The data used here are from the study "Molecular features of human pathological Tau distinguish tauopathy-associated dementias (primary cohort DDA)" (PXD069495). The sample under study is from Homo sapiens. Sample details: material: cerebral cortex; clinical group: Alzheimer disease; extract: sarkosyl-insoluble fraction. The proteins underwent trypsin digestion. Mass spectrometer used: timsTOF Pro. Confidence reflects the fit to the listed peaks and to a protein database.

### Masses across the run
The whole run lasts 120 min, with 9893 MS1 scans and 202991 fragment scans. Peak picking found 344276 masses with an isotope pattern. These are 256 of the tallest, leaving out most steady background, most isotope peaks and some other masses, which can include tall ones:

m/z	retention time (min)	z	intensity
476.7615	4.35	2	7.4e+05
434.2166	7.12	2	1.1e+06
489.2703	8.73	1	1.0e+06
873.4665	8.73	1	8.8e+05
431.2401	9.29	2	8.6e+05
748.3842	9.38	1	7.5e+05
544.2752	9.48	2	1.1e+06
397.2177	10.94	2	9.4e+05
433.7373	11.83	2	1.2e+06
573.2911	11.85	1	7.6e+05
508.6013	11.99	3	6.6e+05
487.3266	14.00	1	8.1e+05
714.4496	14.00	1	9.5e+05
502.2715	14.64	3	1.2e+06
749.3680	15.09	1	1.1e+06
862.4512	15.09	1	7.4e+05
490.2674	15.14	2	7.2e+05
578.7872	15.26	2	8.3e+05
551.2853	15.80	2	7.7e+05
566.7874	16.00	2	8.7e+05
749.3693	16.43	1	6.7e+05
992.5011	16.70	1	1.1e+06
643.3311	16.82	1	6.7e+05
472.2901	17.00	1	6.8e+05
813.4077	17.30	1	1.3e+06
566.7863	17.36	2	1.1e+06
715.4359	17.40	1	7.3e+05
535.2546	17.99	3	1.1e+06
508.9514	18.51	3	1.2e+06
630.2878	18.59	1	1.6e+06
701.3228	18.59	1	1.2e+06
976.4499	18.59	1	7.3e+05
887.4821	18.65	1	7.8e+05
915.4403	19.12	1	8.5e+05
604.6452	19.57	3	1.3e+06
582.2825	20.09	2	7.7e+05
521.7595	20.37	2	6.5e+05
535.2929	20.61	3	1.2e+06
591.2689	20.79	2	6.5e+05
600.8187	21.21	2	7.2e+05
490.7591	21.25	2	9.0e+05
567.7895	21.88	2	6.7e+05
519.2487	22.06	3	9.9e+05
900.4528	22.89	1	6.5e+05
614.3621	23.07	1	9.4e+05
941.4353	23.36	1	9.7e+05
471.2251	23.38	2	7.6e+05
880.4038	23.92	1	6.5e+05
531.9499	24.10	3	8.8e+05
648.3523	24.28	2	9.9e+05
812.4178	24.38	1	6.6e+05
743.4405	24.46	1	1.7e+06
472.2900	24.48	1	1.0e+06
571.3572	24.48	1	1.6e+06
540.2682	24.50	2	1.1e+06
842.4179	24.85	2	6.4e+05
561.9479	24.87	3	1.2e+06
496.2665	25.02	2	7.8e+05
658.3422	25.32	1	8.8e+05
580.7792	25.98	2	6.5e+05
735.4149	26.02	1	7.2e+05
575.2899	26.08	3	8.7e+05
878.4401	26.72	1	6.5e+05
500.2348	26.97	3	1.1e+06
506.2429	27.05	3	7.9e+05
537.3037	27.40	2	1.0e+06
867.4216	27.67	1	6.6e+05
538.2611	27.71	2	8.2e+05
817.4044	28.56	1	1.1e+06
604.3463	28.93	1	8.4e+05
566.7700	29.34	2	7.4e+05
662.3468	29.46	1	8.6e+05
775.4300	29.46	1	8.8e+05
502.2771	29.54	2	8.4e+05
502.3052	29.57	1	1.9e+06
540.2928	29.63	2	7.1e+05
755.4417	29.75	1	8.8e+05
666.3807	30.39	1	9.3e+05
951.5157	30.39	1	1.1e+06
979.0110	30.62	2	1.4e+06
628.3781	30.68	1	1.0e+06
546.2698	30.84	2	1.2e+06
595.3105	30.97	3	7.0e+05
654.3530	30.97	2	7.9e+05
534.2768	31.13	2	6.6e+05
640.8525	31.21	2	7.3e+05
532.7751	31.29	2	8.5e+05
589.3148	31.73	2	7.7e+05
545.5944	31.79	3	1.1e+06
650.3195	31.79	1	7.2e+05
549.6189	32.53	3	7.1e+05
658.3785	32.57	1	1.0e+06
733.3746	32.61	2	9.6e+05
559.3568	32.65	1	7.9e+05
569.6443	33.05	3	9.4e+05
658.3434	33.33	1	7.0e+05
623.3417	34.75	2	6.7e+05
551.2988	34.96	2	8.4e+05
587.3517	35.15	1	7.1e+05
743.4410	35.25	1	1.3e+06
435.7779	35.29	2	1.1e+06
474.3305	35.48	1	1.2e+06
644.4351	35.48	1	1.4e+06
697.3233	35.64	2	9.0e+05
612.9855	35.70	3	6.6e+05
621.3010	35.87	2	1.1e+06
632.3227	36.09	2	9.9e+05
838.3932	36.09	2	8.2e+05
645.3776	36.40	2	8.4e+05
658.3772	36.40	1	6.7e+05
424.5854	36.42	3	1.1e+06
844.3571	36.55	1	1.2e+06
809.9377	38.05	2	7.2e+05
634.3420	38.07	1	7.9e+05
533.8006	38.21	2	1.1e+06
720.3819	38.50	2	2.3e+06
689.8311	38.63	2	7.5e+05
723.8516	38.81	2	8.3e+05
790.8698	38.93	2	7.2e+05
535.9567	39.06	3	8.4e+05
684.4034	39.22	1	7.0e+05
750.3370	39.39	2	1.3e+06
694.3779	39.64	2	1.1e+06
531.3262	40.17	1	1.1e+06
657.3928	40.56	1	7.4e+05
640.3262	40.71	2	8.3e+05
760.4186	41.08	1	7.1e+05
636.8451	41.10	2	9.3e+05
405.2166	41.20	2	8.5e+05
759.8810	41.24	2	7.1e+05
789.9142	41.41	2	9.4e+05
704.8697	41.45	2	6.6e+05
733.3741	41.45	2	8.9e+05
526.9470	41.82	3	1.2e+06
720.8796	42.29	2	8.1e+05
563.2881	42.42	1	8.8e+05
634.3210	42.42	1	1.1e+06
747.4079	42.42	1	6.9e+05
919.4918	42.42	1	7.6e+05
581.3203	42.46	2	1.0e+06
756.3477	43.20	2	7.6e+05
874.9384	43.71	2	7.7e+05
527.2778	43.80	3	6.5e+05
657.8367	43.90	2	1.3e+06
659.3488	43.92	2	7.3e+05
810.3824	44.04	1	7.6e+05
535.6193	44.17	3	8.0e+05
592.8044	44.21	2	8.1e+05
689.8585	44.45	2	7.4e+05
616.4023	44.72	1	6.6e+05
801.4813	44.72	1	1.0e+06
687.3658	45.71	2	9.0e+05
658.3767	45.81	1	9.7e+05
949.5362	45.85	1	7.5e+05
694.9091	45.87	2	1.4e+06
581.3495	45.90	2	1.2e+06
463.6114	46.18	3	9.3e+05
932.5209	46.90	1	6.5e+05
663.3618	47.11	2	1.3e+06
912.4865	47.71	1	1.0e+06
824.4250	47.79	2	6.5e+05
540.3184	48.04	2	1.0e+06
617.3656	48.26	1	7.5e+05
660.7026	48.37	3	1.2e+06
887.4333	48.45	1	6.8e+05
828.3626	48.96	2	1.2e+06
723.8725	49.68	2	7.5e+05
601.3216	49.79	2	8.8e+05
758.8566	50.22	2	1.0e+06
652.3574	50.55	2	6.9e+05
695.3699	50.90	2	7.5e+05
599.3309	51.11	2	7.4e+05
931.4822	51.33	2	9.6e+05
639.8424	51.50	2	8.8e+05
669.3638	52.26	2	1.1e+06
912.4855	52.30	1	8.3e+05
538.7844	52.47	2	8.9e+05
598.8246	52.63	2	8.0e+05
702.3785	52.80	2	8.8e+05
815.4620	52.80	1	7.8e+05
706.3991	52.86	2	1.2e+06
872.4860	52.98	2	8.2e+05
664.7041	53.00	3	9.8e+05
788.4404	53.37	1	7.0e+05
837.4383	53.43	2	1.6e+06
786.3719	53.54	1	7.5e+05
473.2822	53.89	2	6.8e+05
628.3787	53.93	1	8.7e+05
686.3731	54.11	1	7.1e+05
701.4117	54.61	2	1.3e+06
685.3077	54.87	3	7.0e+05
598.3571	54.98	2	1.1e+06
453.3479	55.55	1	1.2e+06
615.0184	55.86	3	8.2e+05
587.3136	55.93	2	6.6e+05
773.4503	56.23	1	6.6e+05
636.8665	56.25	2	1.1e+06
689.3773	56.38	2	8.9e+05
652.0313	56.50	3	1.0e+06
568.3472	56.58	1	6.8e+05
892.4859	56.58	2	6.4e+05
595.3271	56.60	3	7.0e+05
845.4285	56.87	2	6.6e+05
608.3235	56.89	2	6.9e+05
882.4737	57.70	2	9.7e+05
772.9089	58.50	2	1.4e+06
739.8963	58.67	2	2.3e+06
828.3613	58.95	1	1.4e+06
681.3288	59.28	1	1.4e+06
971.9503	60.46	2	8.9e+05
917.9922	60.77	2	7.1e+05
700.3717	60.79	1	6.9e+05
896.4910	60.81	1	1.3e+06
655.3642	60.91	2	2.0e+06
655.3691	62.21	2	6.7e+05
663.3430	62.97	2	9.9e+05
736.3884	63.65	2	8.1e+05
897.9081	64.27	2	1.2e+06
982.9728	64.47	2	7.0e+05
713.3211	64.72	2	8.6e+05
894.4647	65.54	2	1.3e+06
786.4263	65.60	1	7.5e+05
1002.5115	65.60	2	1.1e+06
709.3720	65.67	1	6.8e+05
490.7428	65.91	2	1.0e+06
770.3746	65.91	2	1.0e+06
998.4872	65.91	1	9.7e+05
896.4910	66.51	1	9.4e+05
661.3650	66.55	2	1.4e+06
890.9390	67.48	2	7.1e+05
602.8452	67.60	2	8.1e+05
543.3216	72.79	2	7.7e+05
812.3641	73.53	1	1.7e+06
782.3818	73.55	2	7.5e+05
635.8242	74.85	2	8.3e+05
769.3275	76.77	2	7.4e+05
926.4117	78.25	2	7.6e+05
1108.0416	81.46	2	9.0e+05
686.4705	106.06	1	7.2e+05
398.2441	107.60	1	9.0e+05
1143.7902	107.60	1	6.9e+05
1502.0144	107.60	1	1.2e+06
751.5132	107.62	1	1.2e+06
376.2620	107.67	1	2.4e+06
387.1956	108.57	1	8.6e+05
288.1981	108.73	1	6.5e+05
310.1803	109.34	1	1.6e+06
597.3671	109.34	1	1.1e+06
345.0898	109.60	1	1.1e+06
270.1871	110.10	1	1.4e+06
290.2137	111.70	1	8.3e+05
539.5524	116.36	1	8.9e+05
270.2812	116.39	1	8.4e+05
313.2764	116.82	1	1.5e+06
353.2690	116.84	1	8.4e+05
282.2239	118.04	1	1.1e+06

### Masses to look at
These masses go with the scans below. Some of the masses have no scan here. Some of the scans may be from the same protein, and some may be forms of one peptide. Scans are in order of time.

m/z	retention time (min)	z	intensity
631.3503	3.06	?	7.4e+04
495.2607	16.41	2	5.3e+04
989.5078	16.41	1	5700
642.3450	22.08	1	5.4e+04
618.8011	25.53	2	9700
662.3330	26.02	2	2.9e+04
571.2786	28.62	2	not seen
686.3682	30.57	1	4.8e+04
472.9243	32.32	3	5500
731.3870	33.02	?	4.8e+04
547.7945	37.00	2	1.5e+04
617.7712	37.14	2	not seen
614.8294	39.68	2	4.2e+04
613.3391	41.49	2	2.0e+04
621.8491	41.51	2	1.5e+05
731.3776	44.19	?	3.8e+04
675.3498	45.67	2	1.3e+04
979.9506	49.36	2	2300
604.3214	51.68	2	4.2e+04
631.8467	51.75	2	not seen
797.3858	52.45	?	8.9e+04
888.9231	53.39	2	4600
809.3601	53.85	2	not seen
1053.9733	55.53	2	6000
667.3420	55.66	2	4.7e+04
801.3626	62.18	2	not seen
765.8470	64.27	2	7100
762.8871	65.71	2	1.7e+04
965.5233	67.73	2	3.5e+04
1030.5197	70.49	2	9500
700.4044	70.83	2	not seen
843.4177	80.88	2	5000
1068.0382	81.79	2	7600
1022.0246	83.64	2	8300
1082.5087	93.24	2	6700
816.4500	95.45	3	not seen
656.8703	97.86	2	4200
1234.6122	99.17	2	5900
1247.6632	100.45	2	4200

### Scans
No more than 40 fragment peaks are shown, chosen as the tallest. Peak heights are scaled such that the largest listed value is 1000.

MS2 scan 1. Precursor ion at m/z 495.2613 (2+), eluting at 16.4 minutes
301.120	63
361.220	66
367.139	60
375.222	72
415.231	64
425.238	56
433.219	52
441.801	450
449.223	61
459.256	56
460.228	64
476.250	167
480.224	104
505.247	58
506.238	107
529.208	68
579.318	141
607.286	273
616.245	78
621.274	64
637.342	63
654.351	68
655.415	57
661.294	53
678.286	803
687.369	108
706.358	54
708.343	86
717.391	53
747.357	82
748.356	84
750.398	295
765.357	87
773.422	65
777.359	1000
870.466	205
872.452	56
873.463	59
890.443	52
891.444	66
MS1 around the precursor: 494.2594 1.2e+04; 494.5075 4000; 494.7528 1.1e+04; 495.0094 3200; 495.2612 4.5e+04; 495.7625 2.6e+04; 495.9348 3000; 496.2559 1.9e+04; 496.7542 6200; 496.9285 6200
Ions assigned:
449.223,y4
506.238,y5
621.274,y6
678.286,y7
777.359,y8
890.443,y9
Peptide call: VIVGDGAC[Propionamide]GK
Estimated confidence: 99%
Source protein: Transforming protein RhoA (RHOA, P61586) (or a close relative)

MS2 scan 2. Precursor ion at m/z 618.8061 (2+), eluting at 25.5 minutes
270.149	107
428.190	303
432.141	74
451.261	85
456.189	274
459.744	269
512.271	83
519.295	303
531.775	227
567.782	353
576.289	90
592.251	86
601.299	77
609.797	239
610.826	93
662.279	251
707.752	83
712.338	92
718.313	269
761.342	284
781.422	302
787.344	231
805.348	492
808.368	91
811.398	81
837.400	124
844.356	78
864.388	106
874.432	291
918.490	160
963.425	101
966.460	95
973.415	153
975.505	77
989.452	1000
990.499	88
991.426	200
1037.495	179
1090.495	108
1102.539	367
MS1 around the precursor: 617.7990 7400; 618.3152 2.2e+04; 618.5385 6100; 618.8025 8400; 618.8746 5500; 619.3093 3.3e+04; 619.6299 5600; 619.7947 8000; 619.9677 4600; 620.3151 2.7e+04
Ions assigned:
428.190,a5
456.189,b5
459.744,y7++
519.295,y4
531.775,y9++
609.797,prec-H2O++
718.313,b7
781.422,y6
787.344,b8-H2O
805.348,b8
918.490,y7
973.415,b9-H2O
975.505,y8
991.426,b9
1090.495,b10
Peptide call: SSSGHYVSWVK
Estimated confidence: 99%
Source protein: Ubiquitin carboxyl-terminal hydrolase 14 (USP14, P54578)

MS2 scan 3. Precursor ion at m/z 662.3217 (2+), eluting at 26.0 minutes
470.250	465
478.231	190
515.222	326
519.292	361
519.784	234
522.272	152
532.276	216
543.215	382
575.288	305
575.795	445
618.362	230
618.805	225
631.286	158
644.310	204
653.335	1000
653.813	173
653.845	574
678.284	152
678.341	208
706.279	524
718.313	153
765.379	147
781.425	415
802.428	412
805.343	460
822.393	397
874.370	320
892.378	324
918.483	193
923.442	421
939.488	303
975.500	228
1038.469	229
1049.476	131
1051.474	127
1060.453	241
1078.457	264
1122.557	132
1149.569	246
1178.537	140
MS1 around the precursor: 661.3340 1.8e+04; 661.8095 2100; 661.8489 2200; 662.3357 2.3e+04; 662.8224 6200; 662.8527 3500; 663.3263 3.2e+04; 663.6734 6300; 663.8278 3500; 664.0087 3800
Against scan 2, this peptide measures about 87.03 Da heavier. Recurring here: scan 2's y4, y6, y7 and y8. Moved by the same mass, divided by the ion's charge: that scan's b5 to 543.215 (b6 here), b7 to 805.343 (b8 here), b8 to 892.378 (b9 here), b9 to 1078.457 (b10 here), y9++ to 575.288 (y10++ here).
Ions assigned:
515.222,a6
519.292,y4
543.215,b6
575.288,y10++
618.362,y5
618.805,y11++
653.813,prec-NH3++
678.284,a7
706.279,b7
781.425,y6
805.343,b8
874.370,b9-H2O
892.378,b9
918.483,y7
975.500,y8
1060.453,b10-H2O
1078.457,b10
1149.569,y10
Peptide call: SSSSGHYVSWVK
Estimated confidence: 99%
Source protein: Ubiquitin carboxyl-terminal hydrolase 14 (USP14, P54578)

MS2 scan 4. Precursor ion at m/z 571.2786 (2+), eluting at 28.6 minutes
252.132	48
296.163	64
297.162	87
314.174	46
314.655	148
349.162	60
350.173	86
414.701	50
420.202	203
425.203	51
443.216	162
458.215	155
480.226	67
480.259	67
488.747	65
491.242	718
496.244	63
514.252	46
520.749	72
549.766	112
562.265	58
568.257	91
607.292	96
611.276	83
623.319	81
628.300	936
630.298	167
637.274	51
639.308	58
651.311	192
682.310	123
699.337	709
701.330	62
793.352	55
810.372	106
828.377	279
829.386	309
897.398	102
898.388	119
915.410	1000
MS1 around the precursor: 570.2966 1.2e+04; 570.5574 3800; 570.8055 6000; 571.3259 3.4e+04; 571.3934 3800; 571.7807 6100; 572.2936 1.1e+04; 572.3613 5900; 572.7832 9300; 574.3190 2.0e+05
Ions assigned:
296.163,b3-H2O
314.174,b3
314.655,y6++
350.173,y7++
414.701,y8++
420.202,y4
425.203,b4-H2O
443.216,b4
491.242,y5
496.244,b5-H2O
514.252,b5
562.265,prec-H2O++
611.276,y6-NH3
628.300,y6
651.311,b6
682.310,y7-NH3
699.337,y7
810.372,y8-H2O
828.377,y8
Peptide call: EAIEAHAKDTG
Estimated confidence: 50%

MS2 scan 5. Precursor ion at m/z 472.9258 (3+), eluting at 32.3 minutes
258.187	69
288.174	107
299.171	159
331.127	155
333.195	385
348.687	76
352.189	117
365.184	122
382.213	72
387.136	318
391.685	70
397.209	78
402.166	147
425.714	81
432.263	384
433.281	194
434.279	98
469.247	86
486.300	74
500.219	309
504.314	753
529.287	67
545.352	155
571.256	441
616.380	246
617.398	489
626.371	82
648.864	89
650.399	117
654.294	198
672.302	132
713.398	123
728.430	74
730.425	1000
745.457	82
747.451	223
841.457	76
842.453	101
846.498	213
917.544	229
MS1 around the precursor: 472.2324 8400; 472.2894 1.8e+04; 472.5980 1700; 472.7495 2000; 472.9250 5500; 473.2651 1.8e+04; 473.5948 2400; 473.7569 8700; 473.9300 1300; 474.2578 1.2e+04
Ions assigned:
387.136,b3
397.209,int. PDIA
433.281,y4
486.300,y5-H2O
500.219,b4
504.314,y5
571.256,b5
617.398,y6
654.294,b6-H2O
672.302,b6
728.430,y7-NH3
745.457,y7
846.498,y8
917.544,y9
Peptide call: C[Propionamide]PDIATQLAGTKK
Estimated confidence: 99%
Source protein: Glutathione synthetase (GSS, P48637)

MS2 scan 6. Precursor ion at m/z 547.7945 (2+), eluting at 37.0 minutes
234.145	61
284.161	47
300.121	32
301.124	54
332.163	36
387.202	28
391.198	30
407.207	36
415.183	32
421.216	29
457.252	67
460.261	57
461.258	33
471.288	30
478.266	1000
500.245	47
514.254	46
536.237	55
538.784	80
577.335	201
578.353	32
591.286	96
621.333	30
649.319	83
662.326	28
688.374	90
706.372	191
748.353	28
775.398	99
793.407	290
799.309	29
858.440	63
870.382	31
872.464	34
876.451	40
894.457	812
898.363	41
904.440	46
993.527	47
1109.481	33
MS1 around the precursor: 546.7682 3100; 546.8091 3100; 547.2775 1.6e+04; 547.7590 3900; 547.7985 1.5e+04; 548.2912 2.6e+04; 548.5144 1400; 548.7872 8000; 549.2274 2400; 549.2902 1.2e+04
Ions assigned:
234.145,y2
284.161,b3-H2O
460.261,y4-H2O
478.266,y4
538.784,prec-H2O++
577.335,y5
688.374,y6-H2O
706.372,y6
775.398,y7-H2O
793.407,y7
876.451,y8-H2O
894.457,y8
993.527,y9
Peptide call: TVTSEVPFSK
Estimated confidence: 99%
Source protein: Large ribosomal subunit protein eL22 (RPL22, P35268)

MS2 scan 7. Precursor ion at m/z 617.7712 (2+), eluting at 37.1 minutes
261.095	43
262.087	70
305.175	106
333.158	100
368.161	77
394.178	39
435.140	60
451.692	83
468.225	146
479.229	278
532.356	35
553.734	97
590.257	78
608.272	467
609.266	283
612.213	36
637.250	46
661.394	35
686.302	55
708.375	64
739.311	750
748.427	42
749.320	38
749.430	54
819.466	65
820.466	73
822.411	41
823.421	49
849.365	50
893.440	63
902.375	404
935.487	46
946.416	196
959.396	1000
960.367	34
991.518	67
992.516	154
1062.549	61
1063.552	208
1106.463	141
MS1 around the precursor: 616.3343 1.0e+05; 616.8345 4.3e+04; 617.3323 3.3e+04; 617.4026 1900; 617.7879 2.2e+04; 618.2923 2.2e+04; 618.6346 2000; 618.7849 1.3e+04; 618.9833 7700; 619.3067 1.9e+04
Ions assigned:
262.087,int. C[Propionamide]S
333.158,b4
368.161,int. FGY
435.140,int. MEC[Propionamide]
451.692,y7++
479.229,y4
553.734,y9++
590.257,y5-H2O
608.272,y5
739.311,y6
902.375,y7
959.396,y8
1106.463,y9
Peptide call: GAFGYMEC[Propionamide]SAK
Estimated confidence: 99%
Source protein: Transforming protein RhoA (RHOA, P61586)

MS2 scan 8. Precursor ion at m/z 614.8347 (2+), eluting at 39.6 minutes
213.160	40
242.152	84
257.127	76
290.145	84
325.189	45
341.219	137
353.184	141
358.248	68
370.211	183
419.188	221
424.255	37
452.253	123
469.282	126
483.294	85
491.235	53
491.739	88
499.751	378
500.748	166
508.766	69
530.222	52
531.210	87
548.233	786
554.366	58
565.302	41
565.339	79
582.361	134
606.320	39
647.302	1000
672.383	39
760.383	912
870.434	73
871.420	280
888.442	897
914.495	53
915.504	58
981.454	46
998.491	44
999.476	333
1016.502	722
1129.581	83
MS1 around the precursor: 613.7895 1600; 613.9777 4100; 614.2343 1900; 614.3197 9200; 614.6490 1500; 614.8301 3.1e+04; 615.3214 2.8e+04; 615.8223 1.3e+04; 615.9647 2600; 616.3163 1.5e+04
Ions assigned:
213.160,b2
242.152,int. LQ
290.145,y2
341.219,b3
370.211,int. LQQ
419.188,y3
452.253,b4-NH3
469.282,b4
483.294,int. LQQL
499.751,y8-H2O++
530.222,y4-H2O
531.210,y4-NH3
548.233,y4
554.366,a5
565.302,y9++
565.339,b5-NH3
582.361,b5
606.320,prec-NH3++
647.302,y5
760.383,y6
870.434,y7-H2O
871.420,y7-NH3
888.442,y7
998.491,y8-H2O
999.476,y8-NH3
1016.502,y8
1129.581,y9
Peptide call: VLQQLVEEDR
Estimated confidence: 99%
Source protein: Proline-rich transmembrane protein 2 (PRRT2, Q7Z6L0)

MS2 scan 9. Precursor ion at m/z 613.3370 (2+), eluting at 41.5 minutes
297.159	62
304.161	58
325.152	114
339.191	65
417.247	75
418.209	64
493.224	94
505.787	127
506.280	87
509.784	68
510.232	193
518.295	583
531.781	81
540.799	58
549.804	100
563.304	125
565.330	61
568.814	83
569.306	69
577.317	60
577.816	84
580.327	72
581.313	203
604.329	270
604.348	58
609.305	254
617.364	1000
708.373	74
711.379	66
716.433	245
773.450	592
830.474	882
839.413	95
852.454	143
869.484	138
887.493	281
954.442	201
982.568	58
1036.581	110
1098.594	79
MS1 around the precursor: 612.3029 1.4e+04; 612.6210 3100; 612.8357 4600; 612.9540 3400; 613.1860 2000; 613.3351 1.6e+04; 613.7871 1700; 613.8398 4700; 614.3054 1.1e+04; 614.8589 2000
Ions assigned:
304.161,y2
325.152,int. GN[Ammonia-loss]LG
417.247,y3
510.232,b7
518.295,y4
568.814,y12-H2O++
569.306,y12-NH3++
577.816,y12++
604.329,prec-H2O++
609.305,b8
617.364,y5
708.373,b9
716.433,y6
773.450,y7
830.474,y8
869.484,y9-H2O
887.493,y9
982.568,y10-H2O
Peptide call: AGN[Ammonia-loss]LGGGVVTIER
Estimated confidence: 70%
Source protein: Large ribosomal subunit protein eL22 (RPL22, P35268), if the peptide is right

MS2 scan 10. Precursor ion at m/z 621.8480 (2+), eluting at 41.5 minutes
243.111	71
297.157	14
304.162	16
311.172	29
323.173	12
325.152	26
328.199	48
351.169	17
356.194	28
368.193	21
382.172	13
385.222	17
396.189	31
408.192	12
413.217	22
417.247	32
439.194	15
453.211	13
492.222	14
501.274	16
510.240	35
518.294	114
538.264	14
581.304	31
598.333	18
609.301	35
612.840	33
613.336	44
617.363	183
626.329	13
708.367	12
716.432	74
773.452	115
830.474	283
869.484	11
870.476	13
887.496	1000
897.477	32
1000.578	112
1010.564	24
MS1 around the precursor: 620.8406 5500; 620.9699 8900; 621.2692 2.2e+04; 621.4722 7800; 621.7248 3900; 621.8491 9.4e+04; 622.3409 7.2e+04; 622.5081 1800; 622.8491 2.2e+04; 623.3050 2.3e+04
Ions assigned:
243.111,b3
304.162,y2
328.199,a4
356.194,b4
385.222,a5
396.189,b5-NH3
413.217,b5
417.247,y3
453.211,b6-NH3
518.294,y4
598.333,a8
609.301,b8-NH3
612.840,prec-H2O++
613.336,prec-NH3++
617.363,y5
626.329,b8
708.367,b9-NH3
716.432,y6
773.452,y7
830.474,y8
869.484,y9-H2O
870.476,y9-NH3
887.496,y9
1000.578,y10
Peptide call: AGNLGGGVVTIER
Estimated confidence: 99%
Source protein: Large ribosomal subunit protein eL22 (RPL22, P35268)

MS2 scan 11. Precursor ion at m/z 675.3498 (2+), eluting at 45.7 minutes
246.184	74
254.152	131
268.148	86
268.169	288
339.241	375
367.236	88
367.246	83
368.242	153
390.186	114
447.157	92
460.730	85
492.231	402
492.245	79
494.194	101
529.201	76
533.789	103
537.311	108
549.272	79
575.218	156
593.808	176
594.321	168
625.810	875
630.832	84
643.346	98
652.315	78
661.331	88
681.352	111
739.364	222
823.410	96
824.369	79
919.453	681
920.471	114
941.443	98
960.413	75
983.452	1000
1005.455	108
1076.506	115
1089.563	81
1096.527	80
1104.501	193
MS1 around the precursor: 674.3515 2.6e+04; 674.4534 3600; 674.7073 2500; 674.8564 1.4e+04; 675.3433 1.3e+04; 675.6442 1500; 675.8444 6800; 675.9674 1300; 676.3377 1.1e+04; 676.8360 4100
Ions assigned:
246.184,y2
254.152,b3
339.241,a4
367.236,b4
447.157,int. PM[Oxidation]SD
492.231,y8++
494.194,int. SDQY
537.311,y4
575.218,int. PM[Oxidation]SDQ
593.808,y11-CH4SO++
625.810,y11++
643.346,prec-CH4SO++
739.364,y6
919.453,y8-CH4SO
941.443,b9
983.452,y8
1076.506,a10
1089.563,y10-CH4SO
1096.527,y9
1104.501,b10
Peptide call: VPGLPM[Oxidation]SDQYVK
Estimated confidence: 99%
Source protein: AP-3 complex subunit delta-1 (AP3D1, O14617)

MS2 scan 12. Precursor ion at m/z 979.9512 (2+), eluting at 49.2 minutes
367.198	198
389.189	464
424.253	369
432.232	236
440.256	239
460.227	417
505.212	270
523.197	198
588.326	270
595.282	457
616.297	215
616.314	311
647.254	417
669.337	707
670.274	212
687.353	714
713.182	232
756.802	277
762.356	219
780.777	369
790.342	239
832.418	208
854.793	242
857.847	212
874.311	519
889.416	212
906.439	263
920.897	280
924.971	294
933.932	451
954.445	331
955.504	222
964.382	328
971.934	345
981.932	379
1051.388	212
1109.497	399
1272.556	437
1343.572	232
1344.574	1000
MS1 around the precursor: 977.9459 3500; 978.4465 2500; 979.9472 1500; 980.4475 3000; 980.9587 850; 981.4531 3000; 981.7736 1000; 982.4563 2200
Ions assigned:
389.189,b3
432.232,a4
460.227,b4
588.326,a6
595.282,y5
616.314,b6
669.337,b7-H2O
687.353,b7
832.418,b8-H2O
889.416,b9-H2O
1109.497,y10
1272.556,y11
1343.572,y12
Peptide call: C[Propionamide]TIAGVAYGQNSQFGDEK
Estimated confidence: 90%
Source protein: Isoform 2 of Phospholipid-transporting ATPase IA (ATP8A1, Q9Y2Q0-2) (or a close relative)

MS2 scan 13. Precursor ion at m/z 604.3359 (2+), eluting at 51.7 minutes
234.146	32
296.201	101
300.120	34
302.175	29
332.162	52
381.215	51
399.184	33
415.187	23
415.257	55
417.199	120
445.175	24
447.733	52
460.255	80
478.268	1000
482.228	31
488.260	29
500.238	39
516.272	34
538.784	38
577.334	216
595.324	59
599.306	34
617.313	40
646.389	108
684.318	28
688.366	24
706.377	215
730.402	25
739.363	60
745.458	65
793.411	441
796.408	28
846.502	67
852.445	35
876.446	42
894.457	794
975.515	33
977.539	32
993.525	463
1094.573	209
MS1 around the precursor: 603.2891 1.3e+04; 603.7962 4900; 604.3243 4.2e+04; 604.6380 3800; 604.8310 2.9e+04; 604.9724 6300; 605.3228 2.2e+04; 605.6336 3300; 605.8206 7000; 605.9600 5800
Relative to scan 6, this peptide measures about 113.08 Da heavier. Shared peaks include scan 6's y2, y4, y5, y6, y7, y8 and y9.
Ions assigned:
234.146,y2
296.201,b3-H2O
332.162,int. PFS
381.215,y3
415.257,b4
417.199,int. VTSE
447.733,y8++
460.255,y4-H2O
478.268,y4
488.260,y9-H2O++
538.784,y10-H2O++
577.334,y5
595.324,prec-H2O++
688.366,y6-H2O
706.377,y6
730.402,b7
793.411,y7
876.446,y8-H2O
894.457,y8
975.515,y9-H2O
993.525,y9
1094.573,y10
Peptide call: ITVTSEVPFSK
Estimated confidence: 99%
Source protein: Large ribosomal subunit protein eL22 (RPL22, P35268)

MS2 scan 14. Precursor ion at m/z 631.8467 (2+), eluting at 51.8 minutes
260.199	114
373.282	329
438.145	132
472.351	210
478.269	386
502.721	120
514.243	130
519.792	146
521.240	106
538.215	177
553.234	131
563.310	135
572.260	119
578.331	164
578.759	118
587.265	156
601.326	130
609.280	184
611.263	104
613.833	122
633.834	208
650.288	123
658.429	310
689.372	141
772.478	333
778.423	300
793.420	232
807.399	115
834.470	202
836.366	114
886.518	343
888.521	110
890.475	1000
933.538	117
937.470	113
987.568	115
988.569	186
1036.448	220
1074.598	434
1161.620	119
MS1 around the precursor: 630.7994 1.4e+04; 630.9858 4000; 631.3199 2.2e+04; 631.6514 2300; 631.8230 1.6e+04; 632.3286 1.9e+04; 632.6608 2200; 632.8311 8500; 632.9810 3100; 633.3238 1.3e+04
Ions assigned:
260.199,y2
373.282,y3
472.351,y4
514.243,int. NNWV
658.429,y5
772.478,y6
886.518,y7
987.568,y8
1074.598,y9
1161.620,y10
Peptide call: TSSTNNWVLIK
Estimated confidence: 99%
Source protein: AP-3 complex subunit delta-1 (AP3D1, O14617)

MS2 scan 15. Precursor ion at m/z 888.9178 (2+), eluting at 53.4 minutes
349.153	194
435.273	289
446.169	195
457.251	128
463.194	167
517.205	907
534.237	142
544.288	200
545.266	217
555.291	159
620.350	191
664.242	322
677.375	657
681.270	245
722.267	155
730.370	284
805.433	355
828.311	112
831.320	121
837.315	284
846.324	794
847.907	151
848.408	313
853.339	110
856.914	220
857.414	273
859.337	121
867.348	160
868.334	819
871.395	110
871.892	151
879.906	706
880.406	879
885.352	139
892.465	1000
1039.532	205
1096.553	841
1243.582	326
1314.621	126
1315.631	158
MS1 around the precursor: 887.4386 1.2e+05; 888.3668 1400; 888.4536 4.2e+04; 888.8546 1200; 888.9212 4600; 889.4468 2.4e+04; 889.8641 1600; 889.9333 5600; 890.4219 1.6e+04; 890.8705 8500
Ions assigned:
349.153,b3
435.273,y3
446.169,b4-NH3
463.194,b4
517.205,b5-NH3
534.237,b5
620.350,y5
664.242,b6-NH3
677.375,y6
681.270,b6
805.433,y7
856.914,prec-CH4SO++
857.414,prec-CH4SO++ M+1
867.348,b8-H2O
868.334,b8-NH3
879.906,prec-H2O++
880.406,prec-NH3++
885.352,b8
892.465,y8
1039.532,y9
1096.553,y10
1243.582,y11
1314.621,y12
1315.631,y12 M+1
Peptide call: QGYNAM[Oxidation]GFSQGGQFLR
Estimated confidence: 99%
Source protein: Palmitoyl-protein thioesterase 1 (PPT1, P50897)

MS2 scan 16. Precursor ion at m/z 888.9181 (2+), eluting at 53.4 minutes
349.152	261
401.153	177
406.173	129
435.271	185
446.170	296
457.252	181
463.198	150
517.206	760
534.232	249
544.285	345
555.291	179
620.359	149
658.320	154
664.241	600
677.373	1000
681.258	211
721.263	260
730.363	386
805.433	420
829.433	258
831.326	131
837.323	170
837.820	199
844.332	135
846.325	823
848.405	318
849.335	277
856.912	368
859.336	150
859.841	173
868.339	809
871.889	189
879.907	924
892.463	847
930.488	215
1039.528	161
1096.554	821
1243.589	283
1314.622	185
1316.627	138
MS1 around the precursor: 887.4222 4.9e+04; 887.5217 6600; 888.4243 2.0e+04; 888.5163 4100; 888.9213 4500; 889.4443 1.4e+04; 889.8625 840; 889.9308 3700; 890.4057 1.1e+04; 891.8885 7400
Same precursor as scan 15 and at about the same time. The peaks in common include scan 15's y5, y6, y7, y8, y9, y10, y11 and y12.
Ions assigned:
349.152,b3
406.173,int. GYNA
435.271,y3
446.170,b4-NH3
463.198,b4
517.206,b5-NH3
534.232,b5
620.359,y5
664.241,b6-NH3
677.373,y6
681.258,b6
721.263,b7-NH3
805.433,y7
856.912,prec-CH4SO++
868.339,b8-NH3
879.907,prec-H2O++
892.463,y8
1039.528,y9
1096.554,y10
1243.589,y11
1314.622,y12
Peptide call: QGYNAM[Oxidation]GFSQGGQFLR
Estimated confidence: 99%
Source protein: Palmitoyl-protein thioesterase 1 (PPT1, P50897)

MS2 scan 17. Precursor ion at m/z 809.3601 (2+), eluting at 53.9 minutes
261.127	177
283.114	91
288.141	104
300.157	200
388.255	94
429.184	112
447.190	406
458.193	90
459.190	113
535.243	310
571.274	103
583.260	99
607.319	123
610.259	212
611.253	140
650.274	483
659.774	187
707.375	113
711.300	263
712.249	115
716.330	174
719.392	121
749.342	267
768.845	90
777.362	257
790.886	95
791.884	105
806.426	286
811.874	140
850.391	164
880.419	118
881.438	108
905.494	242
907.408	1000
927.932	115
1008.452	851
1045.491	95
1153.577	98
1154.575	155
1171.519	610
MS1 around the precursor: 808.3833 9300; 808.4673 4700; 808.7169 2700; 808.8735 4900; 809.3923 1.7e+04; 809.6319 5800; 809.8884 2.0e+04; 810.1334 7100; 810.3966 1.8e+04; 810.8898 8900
Ions assigned:
261.127,int. IM[Oxidation]
300.157,b3
429.184,b4-H2O
447.190,b4
535.243,y3
610.259,b5
650.274,y4
659.774,y10++
711.300,b6
716.330,y11++
749.342,y5
850.391,y6
907.408,y7
1008.452,y8
1171.519,y9
Peptide call: ADIM[Oxidation]YTGTVDC[Propionamide]WR
Estimated confidence: 99%
Source protein: ADP/ATP translocase 3 (SLC25A6, P12236) (or a close relative)

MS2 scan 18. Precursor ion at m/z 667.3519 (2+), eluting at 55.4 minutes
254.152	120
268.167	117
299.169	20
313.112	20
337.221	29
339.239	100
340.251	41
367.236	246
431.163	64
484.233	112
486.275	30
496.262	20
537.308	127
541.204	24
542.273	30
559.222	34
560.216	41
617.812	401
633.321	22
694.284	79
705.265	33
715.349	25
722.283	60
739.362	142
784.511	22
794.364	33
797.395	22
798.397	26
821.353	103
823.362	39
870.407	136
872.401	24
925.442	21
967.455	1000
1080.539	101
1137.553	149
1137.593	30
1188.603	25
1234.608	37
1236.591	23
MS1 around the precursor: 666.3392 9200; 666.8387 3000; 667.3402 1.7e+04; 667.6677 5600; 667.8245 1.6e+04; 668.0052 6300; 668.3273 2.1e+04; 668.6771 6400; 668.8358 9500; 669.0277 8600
Against scan 11, the neutral mass is about 16.00 Da lighter. Shared peaks include scan 11's b3, b4, y4 and y6. Moved by the same mass, divided by the ion's charge: that scan's b9 to 925.442, y8 to 967.455, y8++ to 484.233, y9 to 1080.539, y11++ to 617.812.
Ions assigned:
254.152,b3
268.167,int. PGL
339.239,a4
367.236,b4
431.163,int. PMSD
484.233,y8++
496.262,int. PGLPM
537.308,y4
559.222,int. PMSDQ
617.812,y11++
722.283,int. PMSDQY
739.362,y6
797.395,b8
870.407,y7
925.442,b9
967.455,y8
1080.539,y9
1137.553,y10
1234.608,y11
Peptide call: VPGLPMSDQYVK
Estimated confidence: 99%
Source protein: AP-3 complex subunit delta-1 (AP3D1, O14617)

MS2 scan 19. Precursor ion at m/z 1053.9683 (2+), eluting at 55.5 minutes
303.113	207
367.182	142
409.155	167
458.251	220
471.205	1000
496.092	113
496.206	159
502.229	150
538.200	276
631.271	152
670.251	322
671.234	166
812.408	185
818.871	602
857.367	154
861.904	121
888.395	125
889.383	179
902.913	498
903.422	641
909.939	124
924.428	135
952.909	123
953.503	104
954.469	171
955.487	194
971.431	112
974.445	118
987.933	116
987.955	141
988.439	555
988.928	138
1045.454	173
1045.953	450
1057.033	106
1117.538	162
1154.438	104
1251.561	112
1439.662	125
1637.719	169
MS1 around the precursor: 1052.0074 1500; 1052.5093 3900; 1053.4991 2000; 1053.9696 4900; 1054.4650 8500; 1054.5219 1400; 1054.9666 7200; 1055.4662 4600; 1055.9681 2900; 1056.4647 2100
Ions assigned:
303.113,b2
471.205,b4
502.229,y4
631.271,y5
818.871,y14++
857.367,y7
902.913,y16++
903.422,y16++ M+1
1045.454,prec-NH3++
Peptide call: C[Propionamide]QPAPPIDEDLPEERPDD
Estimated confidence: 90%
Source protein: Adenosine receptor A1 (ADORA1, P30542)

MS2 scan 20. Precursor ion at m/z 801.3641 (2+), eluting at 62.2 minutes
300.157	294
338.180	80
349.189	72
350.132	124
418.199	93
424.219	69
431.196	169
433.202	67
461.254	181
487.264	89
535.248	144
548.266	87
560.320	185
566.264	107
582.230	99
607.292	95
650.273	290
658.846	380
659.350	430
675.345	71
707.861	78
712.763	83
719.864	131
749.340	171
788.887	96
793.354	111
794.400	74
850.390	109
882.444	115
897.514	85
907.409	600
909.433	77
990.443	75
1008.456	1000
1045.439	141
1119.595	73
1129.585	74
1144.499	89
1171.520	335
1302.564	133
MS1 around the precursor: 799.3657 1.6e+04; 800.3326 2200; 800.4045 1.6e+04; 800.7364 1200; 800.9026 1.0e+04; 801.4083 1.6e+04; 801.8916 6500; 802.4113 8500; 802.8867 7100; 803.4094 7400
Relative to scan 17, this peptide measures about 15.99 Da lighter. The peaks in common include scan 17's b3, y3, y4, y5, y6, y7, y8 and y9. Moved by the same mass: scan 17's b4 to 431.196.
Ions assigned:
300.157,b3
431.196,b4
535.248,y3
650.273,y4
749.340,y5
850.390,y6
907.409,y7
990.443,y8-H2O
1008.456,y8
1171.520,y9
1302.564,y10
Peptide call: ADIMYTGTVDC[Propionamide]WR
Estimated confidence: 99%
Source protein: ADP/ATP translocase 3 (SLC25A6, P12236) (or a close relative)

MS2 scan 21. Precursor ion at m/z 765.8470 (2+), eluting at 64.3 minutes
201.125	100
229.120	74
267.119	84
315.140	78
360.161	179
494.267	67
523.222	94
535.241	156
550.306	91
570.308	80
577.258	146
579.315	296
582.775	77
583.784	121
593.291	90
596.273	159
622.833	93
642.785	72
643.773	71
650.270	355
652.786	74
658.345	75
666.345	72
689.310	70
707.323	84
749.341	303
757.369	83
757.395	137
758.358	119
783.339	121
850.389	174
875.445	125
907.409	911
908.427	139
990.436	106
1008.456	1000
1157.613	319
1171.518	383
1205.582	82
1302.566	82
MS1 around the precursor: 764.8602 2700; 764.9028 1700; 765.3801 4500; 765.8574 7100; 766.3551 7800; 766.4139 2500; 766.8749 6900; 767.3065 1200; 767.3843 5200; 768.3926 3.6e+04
Relative to scan 20, the neutral mass is about 71.03 Da lighter. Shared peaks include scan 20's y3, y4, y5, y6, y7, y8, y9 and y10. Shifted by that mass: that scan's b3 to 229.120 (b2 here), b4 to 360.161 (b3 here).
Ions assigned:
201.125,a2
229.120,b2
360.161,b3
523.222,b4
535.241,y3
577.258,y9-H2O++
642.785,y10-H2O++
650.270,y4
749.341,y5
850.389,y6
907.409,y7
990.436,y8-H2O
1008.456,y8
1171.518,y9
1302.566,y10
Peptide call: DIMYTGTVDC[Propionamide]WR
Estimated confidence: 99%
Source protein: ADP/ATP translocase 3 (SLC25A6, P12236) (or a close relative)

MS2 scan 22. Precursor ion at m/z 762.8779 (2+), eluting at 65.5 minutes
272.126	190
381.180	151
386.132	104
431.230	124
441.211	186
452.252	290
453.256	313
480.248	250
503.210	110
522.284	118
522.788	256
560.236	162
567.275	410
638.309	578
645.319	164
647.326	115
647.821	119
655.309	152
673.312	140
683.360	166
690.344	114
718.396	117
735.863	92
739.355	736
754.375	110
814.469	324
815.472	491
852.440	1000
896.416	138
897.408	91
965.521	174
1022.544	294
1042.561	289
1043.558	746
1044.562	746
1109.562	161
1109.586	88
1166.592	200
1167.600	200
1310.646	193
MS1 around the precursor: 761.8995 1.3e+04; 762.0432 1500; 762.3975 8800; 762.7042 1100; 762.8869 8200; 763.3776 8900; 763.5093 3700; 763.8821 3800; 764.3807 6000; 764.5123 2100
Ions assigned:
272.126,b3
503.210,b6
560.236,b7
567.275,y4
638.309,y5
645.319,a8
647.326,y13-NH3++
655.309,b8-H2O
673.312,b8
739.355,y6
754.375,prec-NH3++
852.440,y7
965.521,y8
1022.544,y9
1109.586,y10
1166.592,y11
1167.600,y11 M+1
1310.646,y13
Peptide call: DVGSGSGILTAC[Propionamide]FAR
Estimated confidence: 99%
Source protein: Protein-L-isoaspartate(D-aspartate) O-methyltransferase (PCMT1, P22061)

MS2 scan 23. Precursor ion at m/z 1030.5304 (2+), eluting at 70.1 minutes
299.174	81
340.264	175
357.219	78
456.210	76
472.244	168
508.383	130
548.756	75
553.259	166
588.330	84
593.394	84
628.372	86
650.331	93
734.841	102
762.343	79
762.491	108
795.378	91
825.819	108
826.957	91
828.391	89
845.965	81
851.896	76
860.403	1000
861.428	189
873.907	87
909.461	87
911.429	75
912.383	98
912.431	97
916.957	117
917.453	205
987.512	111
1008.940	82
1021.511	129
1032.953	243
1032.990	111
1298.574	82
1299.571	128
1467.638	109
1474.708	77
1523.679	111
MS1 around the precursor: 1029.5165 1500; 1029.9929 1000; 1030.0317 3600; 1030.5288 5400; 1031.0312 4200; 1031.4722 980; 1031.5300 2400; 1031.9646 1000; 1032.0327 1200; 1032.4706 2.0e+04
Ions assigned:
340.264,b3
553.259,y4
593.394,b6
762.343,y14++
795.378,y6
851.896,y16-NH3++
860.403,y16++
916.957,y17++
917.453,y17++ M+1
1021.511,prec-NH3++
1298.574,y11
1299.571,y11 M+1
1523.679,y14
Peptide call: LILPVGPAGGNQM[Oxidation]LEQYDK selected as M+1
Estimated confidence: 55%
Source protein: Protein-L-isoaspartate(D-aspartate) O-methyltransferase (PCMT1, P22061), if the peptide is right

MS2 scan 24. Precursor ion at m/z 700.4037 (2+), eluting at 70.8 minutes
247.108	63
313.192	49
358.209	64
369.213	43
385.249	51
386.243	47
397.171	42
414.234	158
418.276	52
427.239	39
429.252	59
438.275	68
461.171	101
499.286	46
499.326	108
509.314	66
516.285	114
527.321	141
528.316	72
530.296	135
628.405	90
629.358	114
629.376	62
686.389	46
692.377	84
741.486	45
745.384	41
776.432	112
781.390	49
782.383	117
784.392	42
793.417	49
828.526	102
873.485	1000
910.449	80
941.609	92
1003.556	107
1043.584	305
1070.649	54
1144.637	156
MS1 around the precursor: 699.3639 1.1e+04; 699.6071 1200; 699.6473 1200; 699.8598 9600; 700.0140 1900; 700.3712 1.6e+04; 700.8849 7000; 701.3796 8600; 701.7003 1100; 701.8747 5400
Ions assigned:
358.209,y3
369.213,int. TGLP
386.243,a5
414.234,b5
429.252,y4
499.326,a6
509.314,b6-H2O
516.285,int. PFVTA
527.321,b6
530.296,y5
629.358,y6
776.432,y7
873.485,y8
1043.584,y10
1144.637,y11
Peptide call: AALTGLPFVTAPNK
Estimated confidence: 99%
Source protein: Fumarate hydratase, mitochondrial (FH, P07954)

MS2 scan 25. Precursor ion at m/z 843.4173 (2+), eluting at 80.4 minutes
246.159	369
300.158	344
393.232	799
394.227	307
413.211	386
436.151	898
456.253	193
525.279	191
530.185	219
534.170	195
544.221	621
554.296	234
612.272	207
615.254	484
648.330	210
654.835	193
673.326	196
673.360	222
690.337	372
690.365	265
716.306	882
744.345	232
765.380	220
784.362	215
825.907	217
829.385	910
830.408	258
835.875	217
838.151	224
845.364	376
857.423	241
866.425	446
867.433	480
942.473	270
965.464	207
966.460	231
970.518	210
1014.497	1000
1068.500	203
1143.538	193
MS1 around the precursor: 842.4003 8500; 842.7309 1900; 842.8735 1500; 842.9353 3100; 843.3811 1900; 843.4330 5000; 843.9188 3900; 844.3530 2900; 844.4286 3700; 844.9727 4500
Ions assigned:
246.159,y2
300.158,b3
393.232,y3
456.253,b5
544.221,y4
615.254,y5
716.306,y6
744.345,b9
829.385,y7
857.423,b10
942.473,y8
970.518,b11
1068.500,y10-H2O
1143.538,y11
Peptide call: ALDVGSGSGILTAC[Trioxidation]FAR
Estimated confidence: 85%
Source protein: Protein-L-isoaspartate(D-aspartate) O-methyltransferase (PCMT1, P22061)

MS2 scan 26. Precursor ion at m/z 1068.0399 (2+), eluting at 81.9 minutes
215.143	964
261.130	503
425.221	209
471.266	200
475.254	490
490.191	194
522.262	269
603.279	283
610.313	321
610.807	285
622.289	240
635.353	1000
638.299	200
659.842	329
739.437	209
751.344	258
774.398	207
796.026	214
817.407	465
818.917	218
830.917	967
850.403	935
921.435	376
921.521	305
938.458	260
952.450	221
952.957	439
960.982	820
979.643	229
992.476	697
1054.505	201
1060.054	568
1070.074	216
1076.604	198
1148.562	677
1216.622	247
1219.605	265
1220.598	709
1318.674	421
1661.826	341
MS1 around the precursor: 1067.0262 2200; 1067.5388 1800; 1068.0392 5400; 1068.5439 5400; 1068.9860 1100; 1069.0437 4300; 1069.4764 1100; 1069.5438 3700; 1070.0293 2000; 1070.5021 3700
Ions assigned:
215.143,y2
475.254,y4
490.191,int. DNPY
522.262,b5
610.313,b14++
659.842,b15++
751.344,b8
817.407,y7
830.917,b18++
850.403,b9
921.435,b10
952.450,b20-NH3++
952.957,b20-NH3++ M+1
960.982,b20++
992.476,b11
1148.562,b13
1219.605,b14
1318.674,b15
Peptide call: AIEHADGGVAAGVAVLDNPYPV
Estimated confidence: 90%
Source protein: Glutathione synthetase (GSS, P48637)

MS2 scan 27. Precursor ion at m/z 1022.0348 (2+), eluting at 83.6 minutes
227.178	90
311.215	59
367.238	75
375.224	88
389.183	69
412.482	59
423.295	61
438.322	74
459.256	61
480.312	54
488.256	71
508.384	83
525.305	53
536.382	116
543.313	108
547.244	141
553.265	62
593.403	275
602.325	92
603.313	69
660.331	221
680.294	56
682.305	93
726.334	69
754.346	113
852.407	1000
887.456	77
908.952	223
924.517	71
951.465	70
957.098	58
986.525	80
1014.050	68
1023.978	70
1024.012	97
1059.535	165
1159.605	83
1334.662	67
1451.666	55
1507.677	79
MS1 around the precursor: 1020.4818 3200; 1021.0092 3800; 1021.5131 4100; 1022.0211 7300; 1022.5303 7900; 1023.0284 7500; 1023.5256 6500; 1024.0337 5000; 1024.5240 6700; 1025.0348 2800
Ions assigned:
227.178,b2
423.295,int. ILPV
508.384,a5
536.382,b5
553.265,y4
593.403,b6
682.305,y5
754.346,y14++
852.407,y16++
908.952,y17++
1507.677,y14
Peptide call: LILPVGPAGGNQMLEQYDK
Estimated confidence: 90%
Source protein: Protein-L-isoaspartate(D-aspartate) O-methyltransferase (PCMT1, P22061)

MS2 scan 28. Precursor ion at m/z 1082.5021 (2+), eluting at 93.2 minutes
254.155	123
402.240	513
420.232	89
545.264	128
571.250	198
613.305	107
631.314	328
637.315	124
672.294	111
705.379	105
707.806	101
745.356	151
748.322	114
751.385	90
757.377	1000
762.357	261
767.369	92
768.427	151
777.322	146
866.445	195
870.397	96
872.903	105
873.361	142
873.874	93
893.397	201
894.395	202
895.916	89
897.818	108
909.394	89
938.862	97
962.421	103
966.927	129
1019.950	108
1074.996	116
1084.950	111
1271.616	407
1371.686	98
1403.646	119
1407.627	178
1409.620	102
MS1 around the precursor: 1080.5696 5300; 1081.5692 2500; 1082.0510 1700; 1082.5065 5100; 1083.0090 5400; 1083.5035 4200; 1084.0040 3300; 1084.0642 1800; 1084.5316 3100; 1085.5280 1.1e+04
Ions assigned:
402.240,y4
613.305,b6-H2O
631.314,b6
757.377,y7
762.357,b7
893.397,b8
894.395,b8 M+1
1271.616,y13
1407.627,b14
Peptide call: N[Deamidated]GMTLLMMGSADALPEEPSAK
Estimated confidence: 75%
Source protein: Ubiquitin carboxyl-terminal hydrolase 14 (USP14, P54578), if the peptide is right

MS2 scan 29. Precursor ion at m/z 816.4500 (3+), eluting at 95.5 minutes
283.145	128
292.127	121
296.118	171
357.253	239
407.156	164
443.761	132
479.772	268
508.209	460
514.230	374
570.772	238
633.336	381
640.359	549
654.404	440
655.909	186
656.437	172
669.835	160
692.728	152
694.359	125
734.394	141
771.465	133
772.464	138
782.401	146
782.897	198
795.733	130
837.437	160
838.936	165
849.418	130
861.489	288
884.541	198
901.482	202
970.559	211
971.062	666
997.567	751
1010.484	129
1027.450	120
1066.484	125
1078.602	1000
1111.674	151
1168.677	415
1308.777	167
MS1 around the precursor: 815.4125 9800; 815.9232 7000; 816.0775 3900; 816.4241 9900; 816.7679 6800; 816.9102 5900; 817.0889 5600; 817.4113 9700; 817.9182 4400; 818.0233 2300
Ions assigned:
292.127,b2
357.253,y3
407.156,b3
508.209,b4
514.230,b9++
570.772,b10++
633.336,int. PGVEHI
654.404,y12++
656.437,y6
771.465,y7
782.401,b14++
782.897,b14++ M+1
838.936,b15++
884.541,y8
970.559,y18++
1027.450,b9
1078.602,y20++
1111.674,y10
Peptide call: YQDTPGVEHIPVVQIDLSVPLK
Estimated confidence: 90%
Source protein: AP-3 complex subunit delta-1 (AP3D1, O14617)

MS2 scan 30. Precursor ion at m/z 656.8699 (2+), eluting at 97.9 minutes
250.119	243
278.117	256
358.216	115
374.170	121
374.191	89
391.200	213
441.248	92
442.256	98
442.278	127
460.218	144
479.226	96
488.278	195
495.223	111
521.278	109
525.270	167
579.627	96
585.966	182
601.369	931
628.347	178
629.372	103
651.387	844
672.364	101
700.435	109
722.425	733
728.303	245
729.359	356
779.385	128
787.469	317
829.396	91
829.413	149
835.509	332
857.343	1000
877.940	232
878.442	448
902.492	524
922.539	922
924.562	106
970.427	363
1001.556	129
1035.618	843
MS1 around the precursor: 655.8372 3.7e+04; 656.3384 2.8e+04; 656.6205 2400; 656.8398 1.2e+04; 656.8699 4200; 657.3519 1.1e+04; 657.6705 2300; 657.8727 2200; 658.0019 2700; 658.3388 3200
Ions assigned:
250.119,a2
278.117,b2
358.216,int. PLF
374.170,b3-NH3
391.200,b3
441.248,y3
460.218,b4-H2O
651.387,y5
722.425,y6
835.509,y7
922.539,y8
1001.556,b9-H2O
1035.618,y9
Peptide call: NYLSLAPLFFK
Estimated confidence: 99%
Source protein: AP-3 complex subunit delta-1 (AP3D1, O14617)

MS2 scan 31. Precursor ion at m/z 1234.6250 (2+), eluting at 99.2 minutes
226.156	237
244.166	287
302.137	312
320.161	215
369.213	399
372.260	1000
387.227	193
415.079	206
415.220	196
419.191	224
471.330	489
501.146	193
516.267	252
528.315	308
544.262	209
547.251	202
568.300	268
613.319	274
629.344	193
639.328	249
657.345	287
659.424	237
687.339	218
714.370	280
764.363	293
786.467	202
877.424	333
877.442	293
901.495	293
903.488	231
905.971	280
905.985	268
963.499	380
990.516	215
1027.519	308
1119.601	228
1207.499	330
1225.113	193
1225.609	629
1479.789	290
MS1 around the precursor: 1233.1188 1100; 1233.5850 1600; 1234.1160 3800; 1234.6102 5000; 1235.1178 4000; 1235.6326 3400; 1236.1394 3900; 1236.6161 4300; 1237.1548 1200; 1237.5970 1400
Ions assigned:
226.156,y2-H2O
244.166,y2
302.137,b3
372.260,y3
387.227,a4
415.220,b4
471.330,y4
516.267,a5
544.262,b5
639.328,b6-H2O
657.345,b6
714.370,b7
877.424,b8
877.442,y14++
901.495,y7
905.971,y15++
990.516,b9
1225.113,prec-H2O++
1225.609,prec-NH3++
Peptide call: ETAIELGYLTAEQFDEWVKPK selected as M+1
Estimated confidence: 75%
Lower-ranked matches: ETAIELGYLTAEQ[Deamidated]FDEWVKPK - 10%
Source protein: Fumarate hydratase, mitochondrial (FH, P07954)

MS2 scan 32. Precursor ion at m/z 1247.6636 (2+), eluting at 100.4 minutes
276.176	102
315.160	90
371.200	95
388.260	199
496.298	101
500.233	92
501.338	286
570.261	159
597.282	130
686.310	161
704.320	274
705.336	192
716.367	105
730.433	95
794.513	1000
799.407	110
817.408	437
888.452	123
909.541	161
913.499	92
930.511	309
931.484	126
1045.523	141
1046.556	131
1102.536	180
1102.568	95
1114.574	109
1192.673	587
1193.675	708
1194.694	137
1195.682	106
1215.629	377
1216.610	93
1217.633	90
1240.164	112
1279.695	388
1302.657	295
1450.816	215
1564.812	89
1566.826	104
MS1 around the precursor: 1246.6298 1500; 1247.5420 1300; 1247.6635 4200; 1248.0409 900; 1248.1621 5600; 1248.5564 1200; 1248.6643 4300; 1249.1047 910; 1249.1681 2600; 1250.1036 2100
Ions assigned:
388.260,y3
500.233,b5-H2O
501.338,y4
686.310,b6-H2O
704.320,b6
794.513,y7
799.407,b7-H2O
817.408,b7
909.541,y8
930.511,b8
1045.523,b9
1102.536,b10
1192.673,y10
1193.675,y10 M+1
1215.629,b11
1279.695,y11
1302.657,b12
1564.812,y14
Peptide call: TTSEVWLIDGLSPWDPPVLIQK
Estimated confidence: 99%
Source protein: Prolyl endopeptidase-like (PREPL, Q4J6C6)

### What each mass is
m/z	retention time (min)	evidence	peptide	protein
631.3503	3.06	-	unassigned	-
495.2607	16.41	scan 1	VIVGDGAC[Propionamide]GK	RHOA (or a close relative)
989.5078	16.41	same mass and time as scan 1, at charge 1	VIVGDGAC[Propionamide]GK	RHOA (or a close relative)
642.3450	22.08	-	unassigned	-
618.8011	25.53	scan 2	SSSGHYVSWVK	USP14
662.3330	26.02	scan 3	SSSSGHYVSWVK	USP14
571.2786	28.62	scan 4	EAIEAHAKDTG (uncertain)	-
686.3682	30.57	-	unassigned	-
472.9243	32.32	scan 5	C[Propionamide]PDIATQLAGTKK	GSS
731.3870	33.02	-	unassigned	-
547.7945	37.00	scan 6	TVTSEVPFSK	RPL22
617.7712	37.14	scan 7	GAFGYMEC[Propionamide]SAK	RHOA
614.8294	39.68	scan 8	VLQQLVEEDR	PRRT2
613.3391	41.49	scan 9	AGN[Ammonia-loss]LGGGVVTIER (uncertain)	RPL22, if the peptide is right
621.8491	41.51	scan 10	AGNLGGGVVTIER	RPL22
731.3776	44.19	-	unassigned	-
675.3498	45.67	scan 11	VPGLPM[Oxidation]SDQYVK	AP3D1
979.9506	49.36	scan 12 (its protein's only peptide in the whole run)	C[Propionamide]TIAGVAYGQNSQFGDEK	ATP8A1 (or a close relative) (rests on one peptide)
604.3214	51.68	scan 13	ITVTSEVPFSK	RPL22
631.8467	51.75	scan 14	TSSTNNWVLIK	AP3D1
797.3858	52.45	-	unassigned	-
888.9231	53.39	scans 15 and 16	QGYNAM[Oxidation]GFSQGGQFLR	PPT1
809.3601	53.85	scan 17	ADIM[Oxidation]YTGTVDC[Propionamide]WR	SLC25A6 (or a close relative)
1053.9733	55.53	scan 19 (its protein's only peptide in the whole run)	C[Propionamide]QPAPPIDEDLPEERPDD	ADORA1 (rests on one peptide)
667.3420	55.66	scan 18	VPGLPMSDQYVK	AP3D1
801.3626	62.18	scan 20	ADIMYTGTVDC[Propionamide]WR	SLC25A6 (or a close relative)
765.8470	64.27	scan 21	DIMYTGTVDC[Propionamide]WR	SLC25A6 (or a close relative)
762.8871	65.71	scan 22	DVGSGSGILTAC[Propionamide]FAR	PCMT1
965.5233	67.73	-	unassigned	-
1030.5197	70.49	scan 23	LILPVGPAGGNQM[Oxidation]LEQYDK selected as M+1 (uncertain)	PCMT1, if the peptide is right
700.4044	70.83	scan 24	AALTGLPFVTAPNK	FH
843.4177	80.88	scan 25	ALDVGSGSGILTAC[Trioxidation]FAR	PCMT1
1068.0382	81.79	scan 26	AIEHADGGVAAGVAVLDNPYPV	GSS
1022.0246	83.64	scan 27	LILPVGPAGGNQMLEQYDK	PCMT1
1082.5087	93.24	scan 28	N[Deamidated]GMTLLMMGSADALPEEPSAK (uncertain)	USP14, if the peptide is right
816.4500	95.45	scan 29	YQDTPGVEHIPVVQIDLSVPLK	AP3D1
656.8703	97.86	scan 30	NYLSLAPLFFK	AP3D1
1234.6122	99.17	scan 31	ETAIELGYLTAEQFDEWVKPK selected as M+1 (uncertain)	FH
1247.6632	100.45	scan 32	TTSEVWLIDGLSPWDPPVLIQK	PREPL

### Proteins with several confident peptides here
- Scans 1 and 7: 2 peptides of Transforming protein RhoA (RHOA, P61586). These scans cover residues 9-18 and 152-162 of its 193 residues. 1 of the peptides could also come from a close relative.
- Scans 2 and 3: 2 peptides of Ubiquitin carboxyl-terminal hydrolase 14 (USP14, P54578). These scans cover residues 430-441 of its 494 residues. Scan 28 may belong here too.
- Scans 5 and 26: 2 peptides of Glutathione synthetase (GSS, P48637). These scans cover residues 294-306 and 453-474 of its 474 residues.
- Scans 6, 10 and 13: 3 peptides of Large ribosomal subunit protein eL22 (RPL22, P35268). These scans cover residues 53-65 and 70-80 of its 128 residues. Scan 9 may belong here too.
- Scans 11, 14, 18, 29 and 30: 4 peptides of AP-3 complex subunit delta-1 (AP3D1, O14617). These scans cover residues 217-227, 230-240 and 693-726 of its 1153 residues.
- Scans 17, 20 and 21: 2 peptides of ADP/ATP translocase 3 (SLC25A6, P12236). These scans cover residues 247-259 of its 298 residues. Each could also come from a close relative.
- Scans 22, 25 and 27: 3 peptides of Protein-L-isoaspartate(D-aspartate) O-methyltransferase (PCMT1, P22061). These scans cover residues 82-98 and 179-197 of its 227 residues. Scan 23 may belong here too.
- Scans 24 and 31: 2 peptides of Fumarate hydratase, mitochondrial (FH, P07954). These scans cover residues 298-311 and 484-504 of its 510 residues.